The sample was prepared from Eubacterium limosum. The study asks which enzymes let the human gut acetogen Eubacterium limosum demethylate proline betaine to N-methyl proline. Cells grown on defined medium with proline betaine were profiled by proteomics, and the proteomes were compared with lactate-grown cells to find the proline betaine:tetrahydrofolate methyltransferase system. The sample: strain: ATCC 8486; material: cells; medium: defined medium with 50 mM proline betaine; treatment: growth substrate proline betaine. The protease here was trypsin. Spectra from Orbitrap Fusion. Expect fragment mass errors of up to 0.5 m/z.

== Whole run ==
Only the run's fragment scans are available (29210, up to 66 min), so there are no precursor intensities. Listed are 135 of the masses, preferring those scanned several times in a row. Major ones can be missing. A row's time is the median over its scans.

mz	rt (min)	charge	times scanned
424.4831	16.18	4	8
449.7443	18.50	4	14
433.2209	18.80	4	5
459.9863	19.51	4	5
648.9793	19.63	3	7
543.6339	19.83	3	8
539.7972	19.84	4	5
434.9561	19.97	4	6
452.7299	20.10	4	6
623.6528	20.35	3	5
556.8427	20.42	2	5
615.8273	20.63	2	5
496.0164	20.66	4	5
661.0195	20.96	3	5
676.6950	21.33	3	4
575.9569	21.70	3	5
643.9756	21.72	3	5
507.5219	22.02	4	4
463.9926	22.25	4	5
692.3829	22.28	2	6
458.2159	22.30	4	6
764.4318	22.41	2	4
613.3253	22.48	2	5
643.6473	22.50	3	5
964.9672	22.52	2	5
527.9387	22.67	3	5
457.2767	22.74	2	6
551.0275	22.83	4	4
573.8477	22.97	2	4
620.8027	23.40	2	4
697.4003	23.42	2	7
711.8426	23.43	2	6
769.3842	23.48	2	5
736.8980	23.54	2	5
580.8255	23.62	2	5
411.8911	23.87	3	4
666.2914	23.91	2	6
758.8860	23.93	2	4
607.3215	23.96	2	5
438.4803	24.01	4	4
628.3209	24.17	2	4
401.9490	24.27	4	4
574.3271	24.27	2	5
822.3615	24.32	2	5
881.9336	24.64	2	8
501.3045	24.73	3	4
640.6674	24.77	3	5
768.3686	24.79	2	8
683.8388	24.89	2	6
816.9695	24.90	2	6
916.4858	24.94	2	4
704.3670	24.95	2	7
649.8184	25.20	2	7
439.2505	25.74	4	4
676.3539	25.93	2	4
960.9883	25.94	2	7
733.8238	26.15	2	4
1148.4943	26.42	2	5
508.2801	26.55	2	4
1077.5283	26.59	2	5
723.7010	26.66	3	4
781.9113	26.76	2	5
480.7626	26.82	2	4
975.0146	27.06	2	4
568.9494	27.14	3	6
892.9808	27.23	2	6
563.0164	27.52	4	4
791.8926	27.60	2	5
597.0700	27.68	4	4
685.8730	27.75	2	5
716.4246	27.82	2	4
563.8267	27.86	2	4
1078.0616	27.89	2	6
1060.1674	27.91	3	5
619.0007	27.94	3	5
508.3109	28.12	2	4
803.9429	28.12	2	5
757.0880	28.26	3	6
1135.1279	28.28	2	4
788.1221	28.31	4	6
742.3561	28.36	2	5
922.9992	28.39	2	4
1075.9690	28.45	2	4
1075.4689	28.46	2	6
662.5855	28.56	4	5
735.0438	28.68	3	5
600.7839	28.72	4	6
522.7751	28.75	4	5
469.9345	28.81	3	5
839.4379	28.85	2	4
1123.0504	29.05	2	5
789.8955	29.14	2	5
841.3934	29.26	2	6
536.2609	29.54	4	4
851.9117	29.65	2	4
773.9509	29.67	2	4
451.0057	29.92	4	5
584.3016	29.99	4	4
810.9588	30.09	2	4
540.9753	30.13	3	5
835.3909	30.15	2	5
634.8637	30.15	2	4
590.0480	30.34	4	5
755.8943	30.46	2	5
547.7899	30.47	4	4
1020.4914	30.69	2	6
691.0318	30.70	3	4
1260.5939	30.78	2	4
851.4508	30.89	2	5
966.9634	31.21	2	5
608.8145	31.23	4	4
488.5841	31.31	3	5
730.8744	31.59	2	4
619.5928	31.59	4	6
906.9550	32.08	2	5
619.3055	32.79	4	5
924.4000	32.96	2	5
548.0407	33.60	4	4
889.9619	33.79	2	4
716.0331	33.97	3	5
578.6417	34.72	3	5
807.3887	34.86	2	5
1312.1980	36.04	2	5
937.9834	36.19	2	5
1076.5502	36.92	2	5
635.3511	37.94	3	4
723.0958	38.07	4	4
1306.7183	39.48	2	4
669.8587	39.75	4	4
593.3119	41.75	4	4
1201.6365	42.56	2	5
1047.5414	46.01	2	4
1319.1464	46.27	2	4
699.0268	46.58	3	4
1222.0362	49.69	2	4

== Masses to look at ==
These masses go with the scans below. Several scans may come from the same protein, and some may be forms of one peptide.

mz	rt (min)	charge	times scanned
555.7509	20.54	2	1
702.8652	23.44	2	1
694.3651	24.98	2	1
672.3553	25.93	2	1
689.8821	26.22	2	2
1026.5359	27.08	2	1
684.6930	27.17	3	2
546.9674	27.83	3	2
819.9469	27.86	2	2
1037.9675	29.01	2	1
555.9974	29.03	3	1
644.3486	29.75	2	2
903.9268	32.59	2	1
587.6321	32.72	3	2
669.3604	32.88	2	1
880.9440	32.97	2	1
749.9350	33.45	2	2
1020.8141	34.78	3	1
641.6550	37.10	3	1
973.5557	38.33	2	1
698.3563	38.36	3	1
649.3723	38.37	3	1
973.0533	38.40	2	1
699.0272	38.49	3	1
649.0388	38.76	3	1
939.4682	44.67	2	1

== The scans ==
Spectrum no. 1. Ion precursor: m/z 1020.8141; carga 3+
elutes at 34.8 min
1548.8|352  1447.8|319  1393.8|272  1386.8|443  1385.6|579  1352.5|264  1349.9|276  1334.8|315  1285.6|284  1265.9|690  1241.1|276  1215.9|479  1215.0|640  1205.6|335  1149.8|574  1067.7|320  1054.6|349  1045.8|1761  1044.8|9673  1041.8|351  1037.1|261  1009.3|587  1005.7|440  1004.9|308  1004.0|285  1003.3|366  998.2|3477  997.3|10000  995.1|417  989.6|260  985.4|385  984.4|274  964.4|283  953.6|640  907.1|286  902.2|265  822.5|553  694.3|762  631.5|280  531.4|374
Peak identities:
- y6, 531.4
- y7, 694.3
- y8, 822.5
- y9, 953.6
- b8, 964.4
- b10, 1205.6
- b11, 1334.8
- b12, 1447.8
- b13, 1548.8
- b18(2+), 1054.6
- b21(2+), 1265.9
- b25(2+), 1393.8
Interpretation: QMVENFSQQIELTNSNMIMQYGAGAQK
Match confidence: very likely
Next best: none
From: Toxic anion resistance protein (B2M23_10605, A0AAC9QUK8)

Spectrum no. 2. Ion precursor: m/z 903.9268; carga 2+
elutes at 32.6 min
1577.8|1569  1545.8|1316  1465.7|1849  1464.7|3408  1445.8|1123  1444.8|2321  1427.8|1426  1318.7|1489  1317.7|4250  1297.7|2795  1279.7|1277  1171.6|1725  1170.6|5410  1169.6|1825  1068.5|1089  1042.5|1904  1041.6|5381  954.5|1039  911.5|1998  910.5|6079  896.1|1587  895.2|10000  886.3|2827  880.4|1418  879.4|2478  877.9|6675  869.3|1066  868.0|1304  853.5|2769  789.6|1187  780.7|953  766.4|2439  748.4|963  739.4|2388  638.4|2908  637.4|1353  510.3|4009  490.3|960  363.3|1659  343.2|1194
Peak identities:
- y3, 363.3
- y4, 510.3
- y5, 638.4
- y6, 739.4
- y7, 853.5
- y8, 910.5
- y9, 1041.6
- y10, 1170.6
- y11, 1317.7
- y12, 1464.7
- y13, 1577.8
- y13(2+), 789.6
- b3, 343.2
- b4, 490.3
- b5, 637.4
- b6, 766.4
- b8, 954.5
- b9, 1068.5
- b10, 1169.6
- b11, 1297.7
- b12, 1444.8
- b13, 1545.8
- b6-H2O, 748.4
- b7-H2O, 879.4
- b11-H2O, 1279.7
- b12-NH3, 1427.8
- p-H2O(2+), 895.2
- y8 iso1, 911.5
- y9 iso1, 1042.5
- y10 iso1, 1171.6
- y11 iso1, 1318.7
- b12 iso1, 1445.8
- y12 iso1, 1465.7
Interpretation: TQIFFEMGNTQFTSR
Match confidence: near certain
Next best: none
From: Beta sliding clamp (B2M23_03190, A0AAC9QRY0)

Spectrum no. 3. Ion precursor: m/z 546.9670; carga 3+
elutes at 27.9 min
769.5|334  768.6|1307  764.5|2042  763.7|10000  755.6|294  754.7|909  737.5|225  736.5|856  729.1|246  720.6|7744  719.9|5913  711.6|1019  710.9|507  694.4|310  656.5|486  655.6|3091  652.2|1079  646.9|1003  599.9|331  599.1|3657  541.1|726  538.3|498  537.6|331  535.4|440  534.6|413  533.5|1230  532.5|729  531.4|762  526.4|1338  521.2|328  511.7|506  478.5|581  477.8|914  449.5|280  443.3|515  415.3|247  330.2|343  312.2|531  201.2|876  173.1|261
Peak identities:
- y7(2+), 449.5
- y8(2+), 477.8
- y10(2+), 599.1
- y11(2+), 655.6
- y12(2+), 719.9
- y13(2+), 763.7
- b2, 201.2
- b3, 330.2
- b4, 443.3
- y9-H2O(2+), 533.5
- y13-H2O(2+), 754.7
- b3-H2O, 312.2
- b5-H2O, 538.3
- a2, 173.1
Interpretation: ISEILEGHQIQLMK
Match confidence: very likely
Next best: none
From: Toxic anion resistance protein (B2M23_10605, A0AAC9QUK8)

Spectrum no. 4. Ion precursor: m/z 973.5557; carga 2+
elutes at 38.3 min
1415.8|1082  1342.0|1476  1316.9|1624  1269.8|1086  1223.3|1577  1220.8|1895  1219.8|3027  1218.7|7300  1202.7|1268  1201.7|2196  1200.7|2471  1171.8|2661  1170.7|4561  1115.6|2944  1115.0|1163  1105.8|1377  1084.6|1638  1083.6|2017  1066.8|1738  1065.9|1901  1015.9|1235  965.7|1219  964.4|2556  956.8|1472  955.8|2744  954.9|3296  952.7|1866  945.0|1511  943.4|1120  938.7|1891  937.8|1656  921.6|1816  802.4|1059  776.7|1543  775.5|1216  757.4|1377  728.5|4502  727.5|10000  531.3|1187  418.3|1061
Peak identities:
- y4, 418.3
- y5, 531.3
- y7, 727.5
- y9, 954.9
- y10, 1083.6
- y11, 1170.7
- y12, 1269.8
- b8, 775.5
- b12, 1218.7
- b8-H2O, 757.4
- b12-H2O, 1200.7
- y7 iso1, 728.5
- y10 iso1, 1084.6
- y11 iso1, 1171.8
- b12 iso1, 1219.8
Interpretation: GTIFSVAVSENIPVLTGLK as its M+1 isotope
Match confidence: near certain
Next best: none
From: Beta sliding clamp (B2M23_03190, A0AAC9QRY0)

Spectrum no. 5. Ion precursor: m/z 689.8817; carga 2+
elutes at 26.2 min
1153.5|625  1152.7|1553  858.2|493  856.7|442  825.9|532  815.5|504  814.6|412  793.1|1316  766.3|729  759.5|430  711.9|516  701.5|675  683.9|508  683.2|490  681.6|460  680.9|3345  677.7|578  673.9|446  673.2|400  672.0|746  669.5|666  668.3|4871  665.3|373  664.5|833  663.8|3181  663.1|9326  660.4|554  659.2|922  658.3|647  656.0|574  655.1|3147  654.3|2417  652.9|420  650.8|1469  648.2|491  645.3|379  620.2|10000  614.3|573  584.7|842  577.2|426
Peak identities:
- y6, 701.5
- y7, 815.5
- y10, 1152.7
- p-H2O(2+), 680.9
- y10 iso1, 1153.5
Interpretation: LLSSYNENVIVK
Match confidence: very likely
Next best: none
From: Beta sliding clamp (B2M23_03190, A0AAC9QRY0)

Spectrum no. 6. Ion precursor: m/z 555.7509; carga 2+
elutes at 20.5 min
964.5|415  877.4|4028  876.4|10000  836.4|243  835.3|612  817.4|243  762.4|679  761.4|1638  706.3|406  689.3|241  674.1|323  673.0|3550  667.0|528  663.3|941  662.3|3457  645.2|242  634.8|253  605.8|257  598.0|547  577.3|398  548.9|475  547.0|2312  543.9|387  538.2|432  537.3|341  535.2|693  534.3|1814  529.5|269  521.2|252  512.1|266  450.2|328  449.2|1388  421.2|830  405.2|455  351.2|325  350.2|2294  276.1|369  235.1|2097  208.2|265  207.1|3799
Peak identities:
- y2, 276.1
- y3, 405.2
- y4, 534.3
- y5, 662.3
- y6, 761.4
- y7, 876.4
- b2, 235.1
- b3, 350.2
- b4, 449.2
- b5, 577.3
- b6, 706.3
- b7, 835.3
- b8, 964.5
- b6-NH3, 689.3
- b7-H2O, 817.4
- a2, 207.1
- a4, 421.2
- p-H2O(2+), 547.0
- b3 iso1, 351.2
- b4 iso1, 450.2
- y4 iso1, 535.2
- y5 iso1, 663.3
- y6 iso1, 762.4
- b7 iso1, 836.4
- y7 iso1, 877.4
Interpretation: SFDVQEEEK
Match confidence: near certain
Next best: none
From: Toxic anion resistance protein (B2M23_10605, A0AAC9QUK8)

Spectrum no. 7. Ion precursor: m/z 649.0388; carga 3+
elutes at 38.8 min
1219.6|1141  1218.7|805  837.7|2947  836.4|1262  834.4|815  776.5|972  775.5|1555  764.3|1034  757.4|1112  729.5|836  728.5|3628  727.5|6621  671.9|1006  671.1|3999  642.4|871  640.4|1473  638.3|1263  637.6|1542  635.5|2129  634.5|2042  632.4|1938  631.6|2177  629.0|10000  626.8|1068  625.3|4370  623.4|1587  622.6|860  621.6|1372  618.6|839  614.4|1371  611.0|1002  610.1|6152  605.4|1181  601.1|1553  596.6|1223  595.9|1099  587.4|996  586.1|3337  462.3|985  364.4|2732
Peak identities:
- y7, 727.5
- y7(2+), 364.4
- y11(2+), 586.1
- y12(2+), 635.5
- y13(2+), 671.1
- y15(2+), 764.3
- y16(2+), 837.7
- b6, 605.4
- b8, 775.5
- b12, 1218.7
- b12(2+), 610.1
- b6-H2O, 587.4
- b12-H2O(2+), 601.1
- y7 iso1, 728.5
- b8 iso1, 776.5
Interpretation: GTIFSVAVSENIPVLTGLK
Match confidence: very likely
Next best: none
From: Beta sliding clamp (B2M23_03190, A0AAC9QRY0)

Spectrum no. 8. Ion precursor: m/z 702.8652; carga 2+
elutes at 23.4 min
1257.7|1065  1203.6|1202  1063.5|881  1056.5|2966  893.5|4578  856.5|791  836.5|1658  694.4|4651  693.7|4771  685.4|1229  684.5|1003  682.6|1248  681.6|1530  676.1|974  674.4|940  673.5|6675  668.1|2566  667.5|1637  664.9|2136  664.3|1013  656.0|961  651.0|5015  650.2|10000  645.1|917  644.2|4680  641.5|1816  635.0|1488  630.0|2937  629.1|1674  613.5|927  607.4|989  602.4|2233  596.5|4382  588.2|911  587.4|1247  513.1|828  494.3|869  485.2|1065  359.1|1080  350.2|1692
Peak identities:
- y4, 494.3
- y5, 607.4
- y9, 1063.5
- y10(2+), 596.5
- b6, 684.5
- b11, 1257.7
- b8-NH3, 893.5
- p-H2O(2+), 693.7
Interpretation: LVQNNDILM[Oxidation]AEK as its M+1 isotope
Match confidence: near certain
Next best: none
From: Toxic anion resistance protein (B2M23_10605, A0AAC9QUK8)

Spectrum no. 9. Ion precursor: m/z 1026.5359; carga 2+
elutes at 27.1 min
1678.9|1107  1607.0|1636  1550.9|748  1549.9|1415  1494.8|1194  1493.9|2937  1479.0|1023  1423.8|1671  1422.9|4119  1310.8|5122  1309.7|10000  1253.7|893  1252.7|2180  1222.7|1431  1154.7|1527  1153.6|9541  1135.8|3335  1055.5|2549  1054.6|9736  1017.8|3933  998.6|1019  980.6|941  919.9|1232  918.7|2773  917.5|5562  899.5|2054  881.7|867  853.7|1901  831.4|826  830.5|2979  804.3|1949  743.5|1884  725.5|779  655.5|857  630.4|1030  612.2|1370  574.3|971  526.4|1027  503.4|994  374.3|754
Peak identities:
- y3, 374.3
- y4, 503.4
- y5, 574.3
- y8, 830.5
- y9, 917.5
- y10, 1054.6
- y11, 1153.6
- y12, 1252.7
- y13, 1309.7
- y13(2+), 655.5
- y14, 1422.9
- y15, 1493.9
- y16, 1607.0
- y16(2+), 804.3
- y17(2+), 853.7
- b6, 630.4
- b7, 743.5
- b9, 899.5
- b10, 998.6
- b11, 1135.8
- b12, 1222.7
- b16, 1549.9
- b17, 1678.9
- b7-H2O, 725.5
- b10-H2O, 980.6
- b6-H2O or b12(2+), 612.2
- p-H2O(2+), 1017.8
- y8 iso1, 831.4
- y9 iso1, 918.7
- y10 iso1, 1055.5
- y11 iso1, 1154.7
- y12 iso1, 1253.7
- y13 iso1, 1310.8
- y14 iso1, 1423.8
- y15 iso1, 1494.8
- b16 iso1, 1550.9
Interpretation: SQMVLALGVVHSGQAAEAQR
Match confidence: near certain
Next best: none
From: Toxic anion resistance protein (B2M23_10605, A0AAC9QUK8)

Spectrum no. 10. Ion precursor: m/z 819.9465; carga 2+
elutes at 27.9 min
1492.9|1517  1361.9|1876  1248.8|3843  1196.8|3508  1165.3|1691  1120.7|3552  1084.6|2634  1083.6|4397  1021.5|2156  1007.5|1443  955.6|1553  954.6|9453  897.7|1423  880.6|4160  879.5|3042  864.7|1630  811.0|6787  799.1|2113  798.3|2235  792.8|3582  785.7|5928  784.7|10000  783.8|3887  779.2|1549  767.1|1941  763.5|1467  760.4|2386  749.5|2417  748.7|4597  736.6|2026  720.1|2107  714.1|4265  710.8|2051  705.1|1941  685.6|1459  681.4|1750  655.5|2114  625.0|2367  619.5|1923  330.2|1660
Same neutral mass as scan 3, at another charge and at about the same time. The peaks in common include scan 3's b3, y11(2+), y12(2+) and y13(2+).
Peak identities:
- y6, 760.4
- y7, 897.7
- y8, 954.6
- y9, 1083.6
- y10, 1196.8
- y11(2+), 655.5
- y12(2+), 720.1
- y13(2+), 763.5
- b3, 330.2
- b6, 685.6
- b8, 879.5
- b9, 1007.5
- b10, 1120.7
- b11, 1248.8
- b11(2+), 625.0
- b12, 1361.9
- b12(2+), 681.4
- b13, 1492.9
- y7-NH3, 880.6
- p-H2O(2+), 811.0
- y8 iso1, 955.6
- y9 iso1, 1084.6
Interpretation: ISEILEGHQIQLMK
Match confidence: near certain
Next best: none
From: Toxic anion resistance protein (B2M23_10605, A0AAC9QUK8)

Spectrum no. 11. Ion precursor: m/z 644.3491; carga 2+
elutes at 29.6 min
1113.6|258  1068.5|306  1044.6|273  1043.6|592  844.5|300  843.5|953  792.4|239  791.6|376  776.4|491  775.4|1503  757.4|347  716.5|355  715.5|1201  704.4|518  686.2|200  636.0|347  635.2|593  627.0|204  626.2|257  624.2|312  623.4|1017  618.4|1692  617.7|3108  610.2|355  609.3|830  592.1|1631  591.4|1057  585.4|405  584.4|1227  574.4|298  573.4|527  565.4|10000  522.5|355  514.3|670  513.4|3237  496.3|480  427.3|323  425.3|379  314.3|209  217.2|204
Peak identities:
- y4, 513.4
- y5, 584.4
- y6, 715.5
- y7, 843.5
- y9, 1043.6
- y9(2+), 522.5
- b5, 573.4
- b6, 704.4
- b7, 775.4
- b10, 1113.6
- y4-NH3, 496.3
- b3-H2O, 314.3
- b4-H2O, 427.3
- b7-H2O, 757.4
- a2, 217.2
- y4 iso1, 514.3
- y5 iso1, 585.4
- y6 iso1, 716.5
- b7 iso1, 776.4
- y9 iso1, 1044.6
Interpretation: MISLQMAPQIR
Match confidence: near certain
Next best: none
From: Toxic anion resistance protein (B2M23_10605, A0AAC9QUK8)

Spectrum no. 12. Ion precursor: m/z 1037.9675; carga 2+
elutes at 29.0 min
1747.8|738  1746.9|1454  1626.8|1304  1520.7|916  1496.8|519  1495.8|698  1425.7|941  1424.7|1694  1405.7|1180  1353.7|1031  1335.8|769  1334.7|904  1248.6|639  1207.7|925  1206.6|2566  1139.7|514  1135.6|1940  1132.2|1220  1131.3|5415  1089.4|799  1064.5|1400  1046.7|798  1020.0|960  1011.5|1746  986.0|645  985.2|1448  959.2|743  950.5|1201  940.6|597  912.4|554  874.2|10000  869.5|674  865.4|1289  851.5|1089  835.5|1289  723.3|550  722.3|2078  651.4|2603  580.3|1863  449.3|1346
Peak identities:
- y3, 449.3
- y4, 580.3
- y5, 651.4
- y6, 722.3
- y7, 835.5
- y8, 950.5
- y9, 1064.5
- y10, 1135.6
- y11, 1206.6
- y12, 1334.7
- y13, 1405.7
- y14, 1520.7
- y16, 1746.9
- y16(2+), 874.2
- y18(2+), 959.2
- b9, 869.5
- b10, 940.6
- b11, 1011.5
- b14, 1353.7
- b15, 1424.7
- b16, 1495.8
- b17, 1626.8
- b9-H2O, 851.5
- a10, 912.4
- y11 iso1, 1207.7
- b15 iso1, 1425.7
- b16 iso1, 1496.8
- y16 iso1, 1747.8
Interpretation: ASGLPEDAQAANDLAAMC[Carbamidomethyl]NR
Match confidence: near certain
Next best: none
From: Toxic anion resistance protein (B2M23_10605, A0AAC9QUK8)

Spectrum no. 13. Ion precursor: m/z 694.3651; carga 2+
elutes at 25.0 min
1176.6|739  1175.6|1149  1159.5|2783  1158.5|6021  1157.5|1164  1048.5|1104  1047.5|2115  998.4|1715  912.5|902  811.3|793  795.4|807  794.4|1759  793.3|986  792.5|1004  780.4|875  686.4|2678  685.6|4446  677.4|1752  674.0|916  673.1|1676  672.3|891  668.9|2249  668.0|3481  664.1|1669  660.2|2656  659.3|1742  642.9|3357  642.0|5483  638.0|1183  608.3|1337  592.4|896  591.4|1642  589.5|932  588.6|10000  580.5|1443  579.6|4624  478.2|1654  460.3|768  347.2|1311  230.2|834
Peak identities:
- y3, 347.2
- y4, 478.2
- y5, 591.4
- y9, 1047.5
- y10, 1175.6
- y10(2+), 588.6
- y11(2+), 638.0
- y4-H2O, 460.3
- y10-H2O, 1157.5
- y10-NH3, 1158.5
- b7-NH3, 780.4
- p-H2O(2+), 685.6
- y9 iso1, 1048.5
- y10-NH3 iso1, 1159.5
- y10 iso1, 1176.6
Interpretation: LVQNNDILMAEK
Match confidence: near certain
Next best: none
From: Toxic anion resistance protein (B2M23_10605, A0AAC9QUK8)

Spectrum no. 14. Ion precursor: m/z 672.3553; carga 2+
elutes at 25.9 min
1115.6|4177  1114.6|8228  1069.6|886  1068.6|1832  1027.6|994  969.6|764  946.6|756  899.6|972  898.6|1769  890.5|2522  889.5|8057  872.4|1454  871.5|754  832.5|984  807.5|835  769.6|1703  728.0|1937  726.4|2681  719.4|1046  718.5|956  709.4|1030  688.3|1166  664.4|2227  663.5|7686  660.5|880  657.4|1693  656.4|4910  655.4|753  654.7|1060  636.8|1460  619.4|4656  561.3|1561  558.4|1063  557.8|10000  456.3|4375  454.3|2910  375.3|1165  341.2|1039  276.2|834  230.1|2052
Peak identities:
- y2, 276.2
- y3, 375.3
- y6, 656.4
- y7, 769.6
- y8, 898.6
- y9, 1027.6
- y10, 1114.6
- y10(2+), 557.8
- b2, 230.1
- b6, 688.3
- b9, 969.6
- b10, 1068.6
- p-H2O(2+), 663.5
- y6 iso1, 657.4
- y8 iso1, 899.6
- b10 iso1, 1069.6
- y10 iso1, 1115.6
Interpretation: TQSEELPALVEK
Match confidence: near certain
Next best: none
From: Toxic anion resistance protein (B2M23_10605, A0AAC9QUK8)

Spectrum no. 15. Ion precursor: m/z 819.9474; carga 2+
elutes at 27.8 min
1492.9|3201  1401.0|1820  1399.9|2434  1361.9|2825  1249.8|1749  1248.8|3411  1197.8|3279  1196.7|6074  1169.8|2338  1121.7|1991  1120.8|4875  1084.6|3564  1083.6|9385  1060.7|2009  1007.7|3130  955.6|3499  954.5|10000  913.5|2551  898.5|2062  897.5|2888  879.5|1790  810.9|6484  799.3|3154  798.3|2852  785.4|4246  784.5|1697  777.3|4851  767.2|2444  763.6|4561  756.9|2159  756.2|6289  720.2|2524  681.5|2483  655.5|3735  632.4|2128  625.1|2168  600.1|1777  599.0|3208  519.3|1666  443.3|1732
Same neutral mass as scan 3, in a different charge state and at about the same time. Shared peaks include scan 3's b4, y10(2+), y11(2+), y12(2+) and y13(2+).
Peak identities:
- y4, 519.3
- y5, 632.4
- y7, 897.5
- y8, 954.5
- y9, 1083.6
- y10, 1196.7
- y10(2+), 599.0
- y11(2+), 655.5
- y12(2+), 720.2
- y13(2+), 763.6
- b4, 443.3
- b8, 879.5
- b9, 1007.7
- b10, 1120.8
- b11, 1248.8
- b11(2+), 625.1
- b12, 1361.9
- b12(2+), 681.5
- b13, 1492.9
- p-H2O(2+), 810.9
- y7 iso1, 898.5
- y8 iso1, 955.6
- y9 iso1, 1084.6
- b10 iso1, 1121.7
- y10 iso1, 1197.8
- b11 iso1, 1249.8
Interpretation: ISEILEGHQIQLMK
Match confidence: near certain
Next best: none
From: Toxic anion resistance protein (B2M23_10605, A0AAC9QUK8)

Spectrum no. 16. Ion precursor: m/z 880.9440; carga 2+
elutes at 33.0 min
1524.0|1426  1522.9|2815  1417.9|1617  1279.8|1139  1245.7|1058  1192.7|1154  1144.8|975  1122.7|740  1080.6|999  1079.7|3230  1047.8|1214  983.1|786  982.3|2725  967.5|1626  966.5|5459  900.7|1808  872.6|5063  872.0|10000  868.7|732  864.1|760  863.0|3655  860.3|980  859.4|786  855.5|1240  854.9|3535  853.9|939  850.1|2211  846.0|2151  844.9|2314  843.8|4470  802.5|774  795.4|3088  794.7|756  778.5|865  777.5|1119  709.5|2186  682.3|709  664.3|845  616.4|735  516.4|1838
Peak identities:
- y4, 516.4
- y8, 966.5
- y9, 1079.7
- y10, 1192.7
- y11, 1279.8
- y13, 1522.9
- b6, 682.3
- b7, 795.4
- b11, 1245.7
- b6-H2O, 664.3
- b7-H2O, 777.5
- p-H2O(2+), 872.0
- y8 iso1, 967.5
- y9 iso1, 1080.6
- y13 iso1, 1524.0
Interpretation: HTNESLISTFDEVLR
Match confidence: near certain
Next best: none
From: Toxic anion resistance protein (B2M23_10605, A0AAC9QUK8)

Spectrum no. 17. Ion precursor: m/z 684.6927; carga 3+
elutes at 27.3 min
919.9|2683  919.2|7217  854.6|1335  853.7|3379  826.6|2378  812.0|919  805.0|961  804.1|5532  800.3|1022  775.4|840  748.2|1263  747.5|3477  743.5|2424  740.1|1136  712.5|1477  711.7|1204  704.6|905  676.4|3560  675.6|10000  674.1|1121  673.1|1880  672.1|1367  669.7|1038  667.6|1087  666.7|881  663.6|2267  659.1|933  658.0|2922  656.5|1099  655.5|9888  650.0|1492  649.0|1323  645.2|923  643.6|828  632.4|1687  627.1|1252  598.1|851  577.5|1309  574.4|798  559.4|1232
Same neutral mass as scan 9, in a different charge state and at about the same time. The peaks in common include scan 9's b7, y5, y13(2+), y16(2+) and y17(2+).
Peak identities:
- y5, 574.4
- y6, 645.2
- y11(2+), 577.5
- y12(2+), 627.1
- y13(2+), 655.5
- y15(2+), 747.5
- y16(2+), 804.1
- y17(2+), 853.7
- y18(2+), 919.2
- b7, 743.5
- b8, 800.3
- b14(2+), 704.6
- b15(2+), 740.1
- b16(2+), 775.4
- b5 or b11-H2O(2+), 559.4
Interpretation: SQMVLALGVVHSGQAAEAQR
Match confidence: near certain
Next best: none
From: Toxic anion resistance protein (B2M23_10605, A0AAC9QUK8)

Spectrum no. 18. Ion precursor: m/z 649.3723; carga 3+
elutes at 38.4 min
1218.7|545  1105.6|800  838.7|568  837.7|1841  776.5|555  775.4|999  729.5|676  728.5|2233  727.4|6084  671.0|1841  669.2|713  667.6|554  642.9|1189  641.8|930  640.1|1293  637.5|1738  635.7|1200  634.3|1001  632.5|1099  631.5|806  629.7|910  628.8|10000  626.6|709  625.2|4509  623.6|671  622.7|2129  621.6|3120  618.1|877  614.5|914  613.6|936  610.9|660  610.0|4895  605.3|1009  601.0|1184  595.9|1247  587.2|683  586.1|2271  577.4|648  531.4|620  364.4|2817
Peak identities:
- y5, 531.4
- y7, 727.4
- y7(2+), 364.4
- y11(2+), 586.1
- y12(2+), 635.7
- y13(2+), 671.0
- y16(2+), 837.7
- b6, 605.3
- b8, 775.4
- b11, 1105.6
- b12, 1218.7
- b12(2+), 610.0
- y12-H2O(2+), 626.6
- b12-H2O(2+), 601.0
- y7 iso1, 728.5
- b8 iso1, 776.5
Interpretation: GTIFSVAVSENIPVLTGLK as its M+1 isotope
Match confidence: very likely
Next best: none
From: Beta sliding clamp (B2M23_03190, A0AAC9QRY0)

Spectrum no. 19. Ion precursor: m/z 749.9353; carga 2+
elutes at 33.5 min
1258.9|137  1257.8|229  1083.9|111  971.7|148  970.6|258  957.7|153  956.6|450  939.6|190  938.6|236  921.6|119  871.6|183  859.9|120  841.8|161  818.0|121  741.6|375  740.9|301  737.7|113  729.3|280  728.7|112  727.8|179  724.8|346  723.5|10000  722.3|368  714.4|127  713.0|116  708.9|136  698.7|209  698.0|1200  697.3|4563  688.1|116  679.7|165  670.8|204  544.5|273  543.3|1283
Peak identities:
- y4, 543.3
- y8, 970.6
- y11, 1257.8
- b9, 956.6
- b9-H2O, 938.6
- p-H2O(2+), 740.9
- y4 iso1, 544.5
- b9 iso1, 957.7
- y8 iso1, 971.7
- y11 iso1, 1258.9
Interpretation: IQSSLVNTIPLWK
Match confidence: very likely
Next best: none
From: Toxic anion resistance protein (B2M23_10605, A0AAC9QUK8)

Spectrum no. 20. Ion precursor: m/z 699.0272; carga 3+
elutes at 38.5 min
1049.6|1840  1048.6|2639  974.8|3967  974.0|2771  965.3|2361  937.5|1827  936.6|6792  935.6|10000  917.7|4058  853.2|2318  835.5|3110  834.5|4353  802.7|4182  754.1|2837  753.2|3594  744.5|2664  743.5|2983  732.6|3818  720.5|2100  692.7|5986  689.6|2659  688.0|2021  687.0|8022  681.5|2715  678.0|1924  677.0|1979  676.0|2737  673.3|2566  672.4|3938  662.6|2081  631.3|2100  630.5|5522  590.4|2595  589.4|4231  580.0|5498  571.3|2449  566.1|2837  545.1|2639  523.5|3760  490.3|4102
Peak identities:
- y4, 490.3
- y5, 589.4
- y6, 720.5
- y7, 834.5
- y8, 935.6
- y9, 1048.6
- y12(2+), 676.0
- y13(2+), 732.6
- b7, 743.5
- b10(2+), 523.5
- b11(2+), 580.0
- b12(2+), 630.5
- b14(2+), 753.2
- b15(2+), 802.7
- b16(2+), 853.2
- b17(2+), 917.7
- b18(2+), 974.0
- p-H2O(3+), 692.7
- y8 iso1, 936.6
- y9 iso1, 1049.6
Interpretation: SKDLGEIGNMLTNMVTELK as its M+2 isotope
Match confidence: near certain
Next best: none
From: Toxic anion resistance protein (B2M23_10605, A0AAC9QUK8)

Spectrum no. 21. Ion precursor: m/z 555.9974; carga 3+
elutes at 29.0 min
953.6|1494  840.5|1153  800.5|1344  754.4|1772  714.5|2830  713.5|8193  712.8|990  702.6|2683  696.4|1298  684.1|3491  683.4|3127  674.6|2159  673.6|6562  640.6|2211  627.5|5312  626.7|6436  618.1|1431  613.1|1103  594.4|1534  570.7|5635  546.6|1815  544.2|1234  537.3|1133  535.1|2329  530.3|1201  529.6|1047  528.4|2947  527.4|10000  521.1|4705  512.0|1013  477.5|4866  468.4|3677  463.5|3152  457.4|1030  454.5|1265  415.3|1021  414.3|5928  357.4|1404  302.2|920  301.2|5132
Peak identities:
- y3, 301.2
- y4, 414.3
- y5, 527.4
- y7, 713.5
- y7(2+), 357.4
- y9(2+), 457.4
- y14(2+), 712.8
- b6, 696.4
- b8, 840.5
- b9, 953.6
- b9(2+), 477.5
- b10(2+), 521.1
- b11(2+), 570.7
- b13(2+), 683.4
- b10-H2O(2+), 512.0
- b12-H2O(2+), 618.1
- b4 or b9-H2O(2+), 468.4
- b12(2+) or y6, 626.7
- y4 iso1, 415.3
- y5 iso1, 528.4
- y7 iso1, 714.5
Interpretation: LKEPIDGSISVIIPGK
Match confidence: near certain
Next best: none
From: Beta sliding clamp (B2M23_03190, A0AAC9QRY0)

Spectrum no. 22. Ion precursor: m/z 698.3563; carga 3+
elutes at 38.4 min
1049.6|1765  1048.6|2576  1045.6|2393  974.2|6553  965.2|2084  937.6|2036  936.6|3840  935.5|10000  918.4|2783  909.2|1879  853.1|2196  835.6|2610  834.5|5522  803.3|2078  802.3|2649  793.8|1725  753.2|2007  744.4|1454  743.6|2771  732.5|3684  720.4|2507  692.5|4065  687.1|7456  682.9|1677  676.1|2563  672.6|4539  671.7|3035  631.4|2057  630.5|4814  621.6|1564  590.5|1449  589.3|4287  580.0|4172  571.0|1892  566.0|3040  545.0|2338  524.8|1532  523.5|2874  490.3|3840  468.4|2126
Peak identities:
- y4, 490.3
- y5, 589.3
- y6, 720.4
- y7, 834.5
- y8, 935.5
- y8(2+), 468.4
- y9, 1048.6
- y9(2+), 524.8
- y12(2+), 676.1
- y13(2+), 732.5
- b10, 1045.6
- b10(2+), 523.5
- b11(2+), 580.0
- b12(2+), 630.5
- b14(2+), 753.2
- b15(2+), 802.3
- b16(2+), 853.1
- b18(2+), 974.2
- b11-H2O(2+), 571.0
- b18-H2O(2+), 965.2
- p-H2O(3+), 692.5
- y7 iso1, 835.6
- y8 iso1, 936.6
- y9 iso1, 1049.6
Interpretation: SKDLGEIGNMLTNMVTELK
Match confidence: near certain
Next best: none
From: Toxic anion resistance protein (B2M23_10605, A0AAC9QUK8)

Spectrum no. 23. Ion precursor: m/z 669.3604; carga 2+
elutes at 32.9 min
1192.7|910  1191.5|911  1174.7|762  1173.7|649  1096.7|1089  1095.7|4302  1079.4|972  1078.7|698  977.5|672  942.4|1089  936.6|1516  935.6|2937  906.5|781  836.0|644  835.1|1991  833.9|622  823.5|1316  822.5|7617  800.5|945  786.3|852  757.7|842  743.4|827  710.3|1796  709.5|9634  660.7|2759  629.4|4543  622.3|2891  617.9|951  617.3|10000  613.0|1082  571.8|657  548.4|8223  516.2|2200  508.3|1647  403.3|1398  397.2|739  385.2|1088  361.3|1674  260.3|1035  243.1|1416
Peak identities:
- y2, 260.3
- y3, 361.3
- y4, 508.3
- y5, 622.3
- y6, 709.5
- y7, 822.5
- y8, 935.6
- y9, 1095.7
- y9(2+), 548.4
- y10(2+), 613.0
- b2, 243.1
- b3, 403.3
- b4, 516.2
- b5, 629.4
- b8, 977.5
- b10, 1191.5
- b3-H2O, 385.2
- b10-H2O, 1173.7
- b10-NH3, 1174.7
- p-H2O(2+), 660.7
- y6 iso1, 710.3
- y7 iso1, 823.5
- y8 iso1, 936.6
- y9 iso1, 1096.7
Interpretation: IEC[Carbamidomethyl]LLSNFTIK
Match confidence: near certain
Next best: none
From: Beta sliding clamp (B2M23_03190, A0AAC9QRY0)

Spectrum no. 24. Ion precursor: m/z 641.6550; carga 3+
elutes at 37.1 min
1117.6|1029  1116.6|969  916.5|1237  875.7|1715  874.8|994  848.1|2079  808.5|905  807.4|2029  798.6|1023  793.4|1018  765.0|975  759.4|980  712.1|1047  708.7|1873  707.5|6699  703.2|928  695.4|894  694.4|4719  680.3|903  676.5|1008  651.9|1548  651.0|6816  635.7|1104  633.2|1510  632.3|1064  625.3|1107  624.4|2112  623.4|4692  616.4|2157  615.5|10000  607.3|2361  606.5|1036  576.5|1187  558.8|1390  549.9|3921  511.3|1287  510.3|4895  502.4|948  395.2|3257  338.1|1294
Peak identities:
- y2, 338.1
- y3, 395.2
- y4, 510.3
- y5, 623.4
- y6, 694.4
- y7, 807.4
- b8, 916.5
- b9(2+), 502.4
- b10, 1116.6
- b10(2+), 558.8
- b11(2+), 615.5
- b12(2+), 651.0
- b13(2+), 707.5
- b14(2+), 765.0
- b15(2+), 793.4
- b16(2+), 874.8
- b10-H2O(2+), 549.9
- b11-H2O(2+) or y5-NH3, 606.5
- y4 iso1, 511.3
- y5 iso1, 624.4
- y6 iso1, 695.4
- y7 iso1, 808.5
Interpretation: MEIENDAISLIALDGYR
Match confidence: very likely
Next best: none
From: Beta sliding clamp (B2M23_03190, A0AAC9QRY0)

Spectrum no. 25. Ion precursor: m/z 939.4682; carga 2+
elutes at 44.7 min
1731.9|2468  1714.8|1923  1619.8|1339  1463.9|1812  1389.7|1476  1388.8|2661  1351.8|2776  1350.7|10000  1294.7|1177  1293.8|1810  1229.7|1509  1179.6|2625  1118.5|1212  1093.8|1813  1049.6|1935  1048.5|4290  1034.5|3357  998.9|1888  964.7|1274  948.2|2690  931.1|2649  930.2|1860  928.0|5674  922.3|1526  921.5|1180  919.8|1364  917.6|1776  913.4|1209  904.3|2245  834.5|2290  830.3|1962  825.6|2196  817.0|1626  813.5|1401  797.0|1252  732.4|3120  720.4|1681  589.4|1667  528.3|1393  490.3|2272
Compared with scan 22, the neutral mass is about 215.13 Da lighter. Recurring here: that scan's y4, y5, y6, y7, y9 and y13(2+).
Peak identities:
- y4, 490.3
- y5, 589.4
- y6, 720.4
- y7, 834.5
- y9, 1048.5
- y10, 1179.6
- y11, 1293.8
- y12, 1350.7
- y13, 1463.9
- y13(2+), 732.4
- y14(2+), 797.0
- y15(2+), 825.6
- b5, 528.3
- b13, 1388.8
- b16, 1731.9
- y8-H2O, 917.6
- b16-NH3, 1714.8
- y9 iso1, 1049.6
- y11 iso1, 1294.7
- y12 iso1, 1351.8
- b13 iso1, 1389.7
Interpretation: DLGEIGNMLTNMVTELK
Match confidence: near certain
Next best: none
From: Toxic anion resistance protein (B2M23_10605, A0AAC9QUK8)

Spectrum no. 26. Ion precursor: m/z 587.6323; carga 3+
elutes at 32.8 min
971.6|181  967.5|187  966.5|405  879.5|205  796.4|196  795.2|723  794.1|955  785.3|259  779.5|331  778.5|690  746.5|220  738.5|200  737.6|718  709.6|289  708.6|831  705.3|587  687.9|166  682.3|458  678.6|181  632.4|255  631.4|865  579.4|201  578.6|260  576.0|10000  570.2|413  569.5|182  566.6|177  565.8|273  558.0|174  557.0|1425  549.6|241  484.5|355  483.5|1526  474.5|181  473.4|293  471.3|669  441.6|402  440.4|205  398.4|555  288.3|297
Peak identities:
- y2, 288.3
- y5, 631.4
- y6, 778.5
- y7, 879.5
- y7(2+), 440.4
- y8, 966.5
- b6, 682.3
- b7(2+), 398.4
- b10(2+), 565.8
- b13(2+), 737.6
- b14(2+), 794.1
- b10-H2O(2+), 557.0
- b9-H2O(2+) or y8(2+), 483.5
- y5 iso1, 632.4
- y6 iso1, 779.5
- y8 iso1, 967.5
Interpretation: HTNESLISTFDEVLR
Match confidence: near certain
Next best: none
From: Toxic anion resistance protein (B2M23_10605, A0AAC9QUK8)

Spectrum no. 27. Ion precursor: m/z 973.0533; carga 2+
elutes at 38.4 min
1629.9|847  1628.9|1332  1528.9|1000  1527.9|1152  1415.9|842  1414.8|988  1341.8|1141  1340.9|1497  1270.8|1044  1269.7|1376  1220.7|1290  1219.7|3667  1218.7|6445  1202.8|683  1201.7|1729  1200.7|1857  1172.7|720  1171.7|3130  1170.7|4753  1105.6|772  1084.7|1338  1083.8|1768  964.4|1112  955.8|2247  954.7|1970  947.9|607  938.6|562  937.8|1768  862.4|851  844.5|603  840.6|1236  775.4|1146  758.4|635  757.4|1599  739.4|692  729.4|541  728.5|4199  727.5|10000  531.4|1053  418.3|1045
The same neutral mass as scan 7, in a different charge state and at about the same time. Recurring here: scan 7's b8, b12 and y7.
Peak identities:
- y4, 418.3
- y5, 531.4
- y7, 727.5
- y8, 840.6
- y9, 954.7
- y10, 1083.8
- y11, 1170.7
- y12, 1269.7
- y13, 1340.9
- b8, 775.4
- b9, 862.4
- b11, 1105.6
- b12, 1218.7
- b14, 1414.8
- b15, 1527.9
- b16, 1628.9
- b8-H2O, 757.4
- b9-H2O, 844.5
- b12-H2O, 1200.7
- p-H2O(2+), 964.4
- y7 iso1, 728.5
- y10 iso1, 1084.7
- y11 iso1, 1171.7
- b12 iso1, 1219.7
- y12 iso1, 1270.8
- y13 iso1, 1341.8
- b14 iso1, 1415.9
- b15 iso1, 1528.9
- b16 iso1, 1629.9
Interpretation: GTIFSVAVSENIPVLTGLK
Match confidence: near certain
Next best: none
From: Beta sliding clamp (B2M23_03190, A0AAC9QRY0)

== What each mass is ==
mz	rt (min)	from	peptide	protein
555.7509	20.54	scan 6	SFDVQEEEK	Toxic anion resistance protein (A0AAC9QUK8)
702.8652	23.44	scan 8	LVQNNDILM[Oxidation]AEK as its M+1 isotope	Toxic anion resistance protein (A0AAC9QUK8)
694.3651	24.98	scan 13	LVQNNDILMAEK	Toxic anion resistance protein (A0AAC9QUK8)
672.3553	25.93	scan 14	TQSEELPALVEK	Toxic anion resistance protein (A0AAC9QUK8)
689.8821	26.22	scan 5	LLSSYNENVIVK	Beta sliding clamp (A0AAC9QRY0)
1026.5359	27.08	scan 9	SQMVLALGVVHSGQAAEAQR	Toxic anion resistance protein (A0AAC9QUK8)
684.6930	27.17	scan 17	SQMVLALGVVHSGQAAEAQR	Toxic anion resistance protein (A0AAC9QUK8)
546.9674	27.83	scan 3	ISEILEGHQIQLMK	Toxic anion resistance protein (A0AAC9QUK8)
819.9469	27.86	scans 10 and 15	ISEILEGHQIQLMK	Toxic anion resistance protein (A0AAC9QUK8)
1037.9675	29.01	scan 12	ASGLPEDAQAANDLAAMC[Carbamidomethyl]NR	Toxic anion resistance protein (A0AAC9QUK8)
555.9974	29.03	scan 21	LKEPIDGSISVIIPGK	Beta sliding clamp (A0AAC9QRY0)
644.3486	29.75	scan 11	MISLQMAPQIR	Toxic anion resistance protein (A0AAC9QUK8)
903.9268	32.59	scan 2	TQIFFEMGNTQFTSR	Beta sliding clamp (A0AAC9QRY0)
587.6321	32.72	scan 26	HTNESLISTFDEVLR	Toxic anion resistance protein (A0AAC9QUK8)
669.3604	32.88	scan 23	IEC[Carbamidomethyl]LLSNFTIK	Beta sliding clamp (A0AAC9QRY0)
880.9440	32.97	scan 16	HTNESLISTFDEVLR	Toxic anion resistance protein (A0AAC9QUK8)
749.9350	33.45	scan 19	IQSSLVNTIPLWK	Toxic anion resistance protein (A0AAC9QUK8)
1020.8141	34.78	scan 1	QMVENFSQQIELTNSNMIMQYGAGAQK	Toxic anion resistance protein (A0AAC9QUK8)
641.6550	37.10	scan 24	MEIENDAISLIALDGYR	Beta sliding clamp (A0AAC9QRY0)
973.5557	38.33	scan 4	GTIFSVAVSENIPVLTGLK as its M+1 isotope	Beta sliding clamp (A0AAC9QRY0)
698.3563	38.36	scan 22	SKDLGEIGNMLTNMVTELK	Toxic anion resistance protein (A0AAC9QUK8)
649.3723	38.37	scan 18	GTIFSVAVSENIPVLTGLK as its M+1 isotope	Beta sliding clamp (A0AAC9QRY0)
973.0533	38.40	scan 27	GTIFSVAVSENIPVLTGLK	Beta sliding clamp (A0AAC9QRY0)
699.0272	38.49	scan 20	SKDLGEIGNMLTNMVTELK as its M+2 isotope	Toxic anion resistance protein (A0AAC9QUK8)
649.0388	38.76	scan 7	GTIFSVAVSENIPVLTGLK	Beta sliding clamp (A0AAC9QRY0)
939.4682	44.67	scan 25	DLGEIGNMLTNMVTELK	Toxic anion resistance protein (A0AAC9QUK8)

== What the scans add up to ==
- Scans 1, 3, 6, 8, 9, 10, 11, 12, 13, 14, 15, 16, 17, 19, 20, 22, 25 and 26: 12 peptides of Toxic anion resistance protein (B2M23_10605, A0AAC9QUK8). These scans cover residues 52-78, 93-120, 150-163, 196-207, 210-229, 242-297 and 337-351 of its 383 residues.
- Scans 2, 4, 5, 7, 18, 21, 23, 24 and 27: 6 peptides of Beta sliding clamp (B2M23_03190, A0AAC9QRY0). These scans cover residues 98-108, 140-175, 183-198, 206-217 and 221-235 of its 371 residues.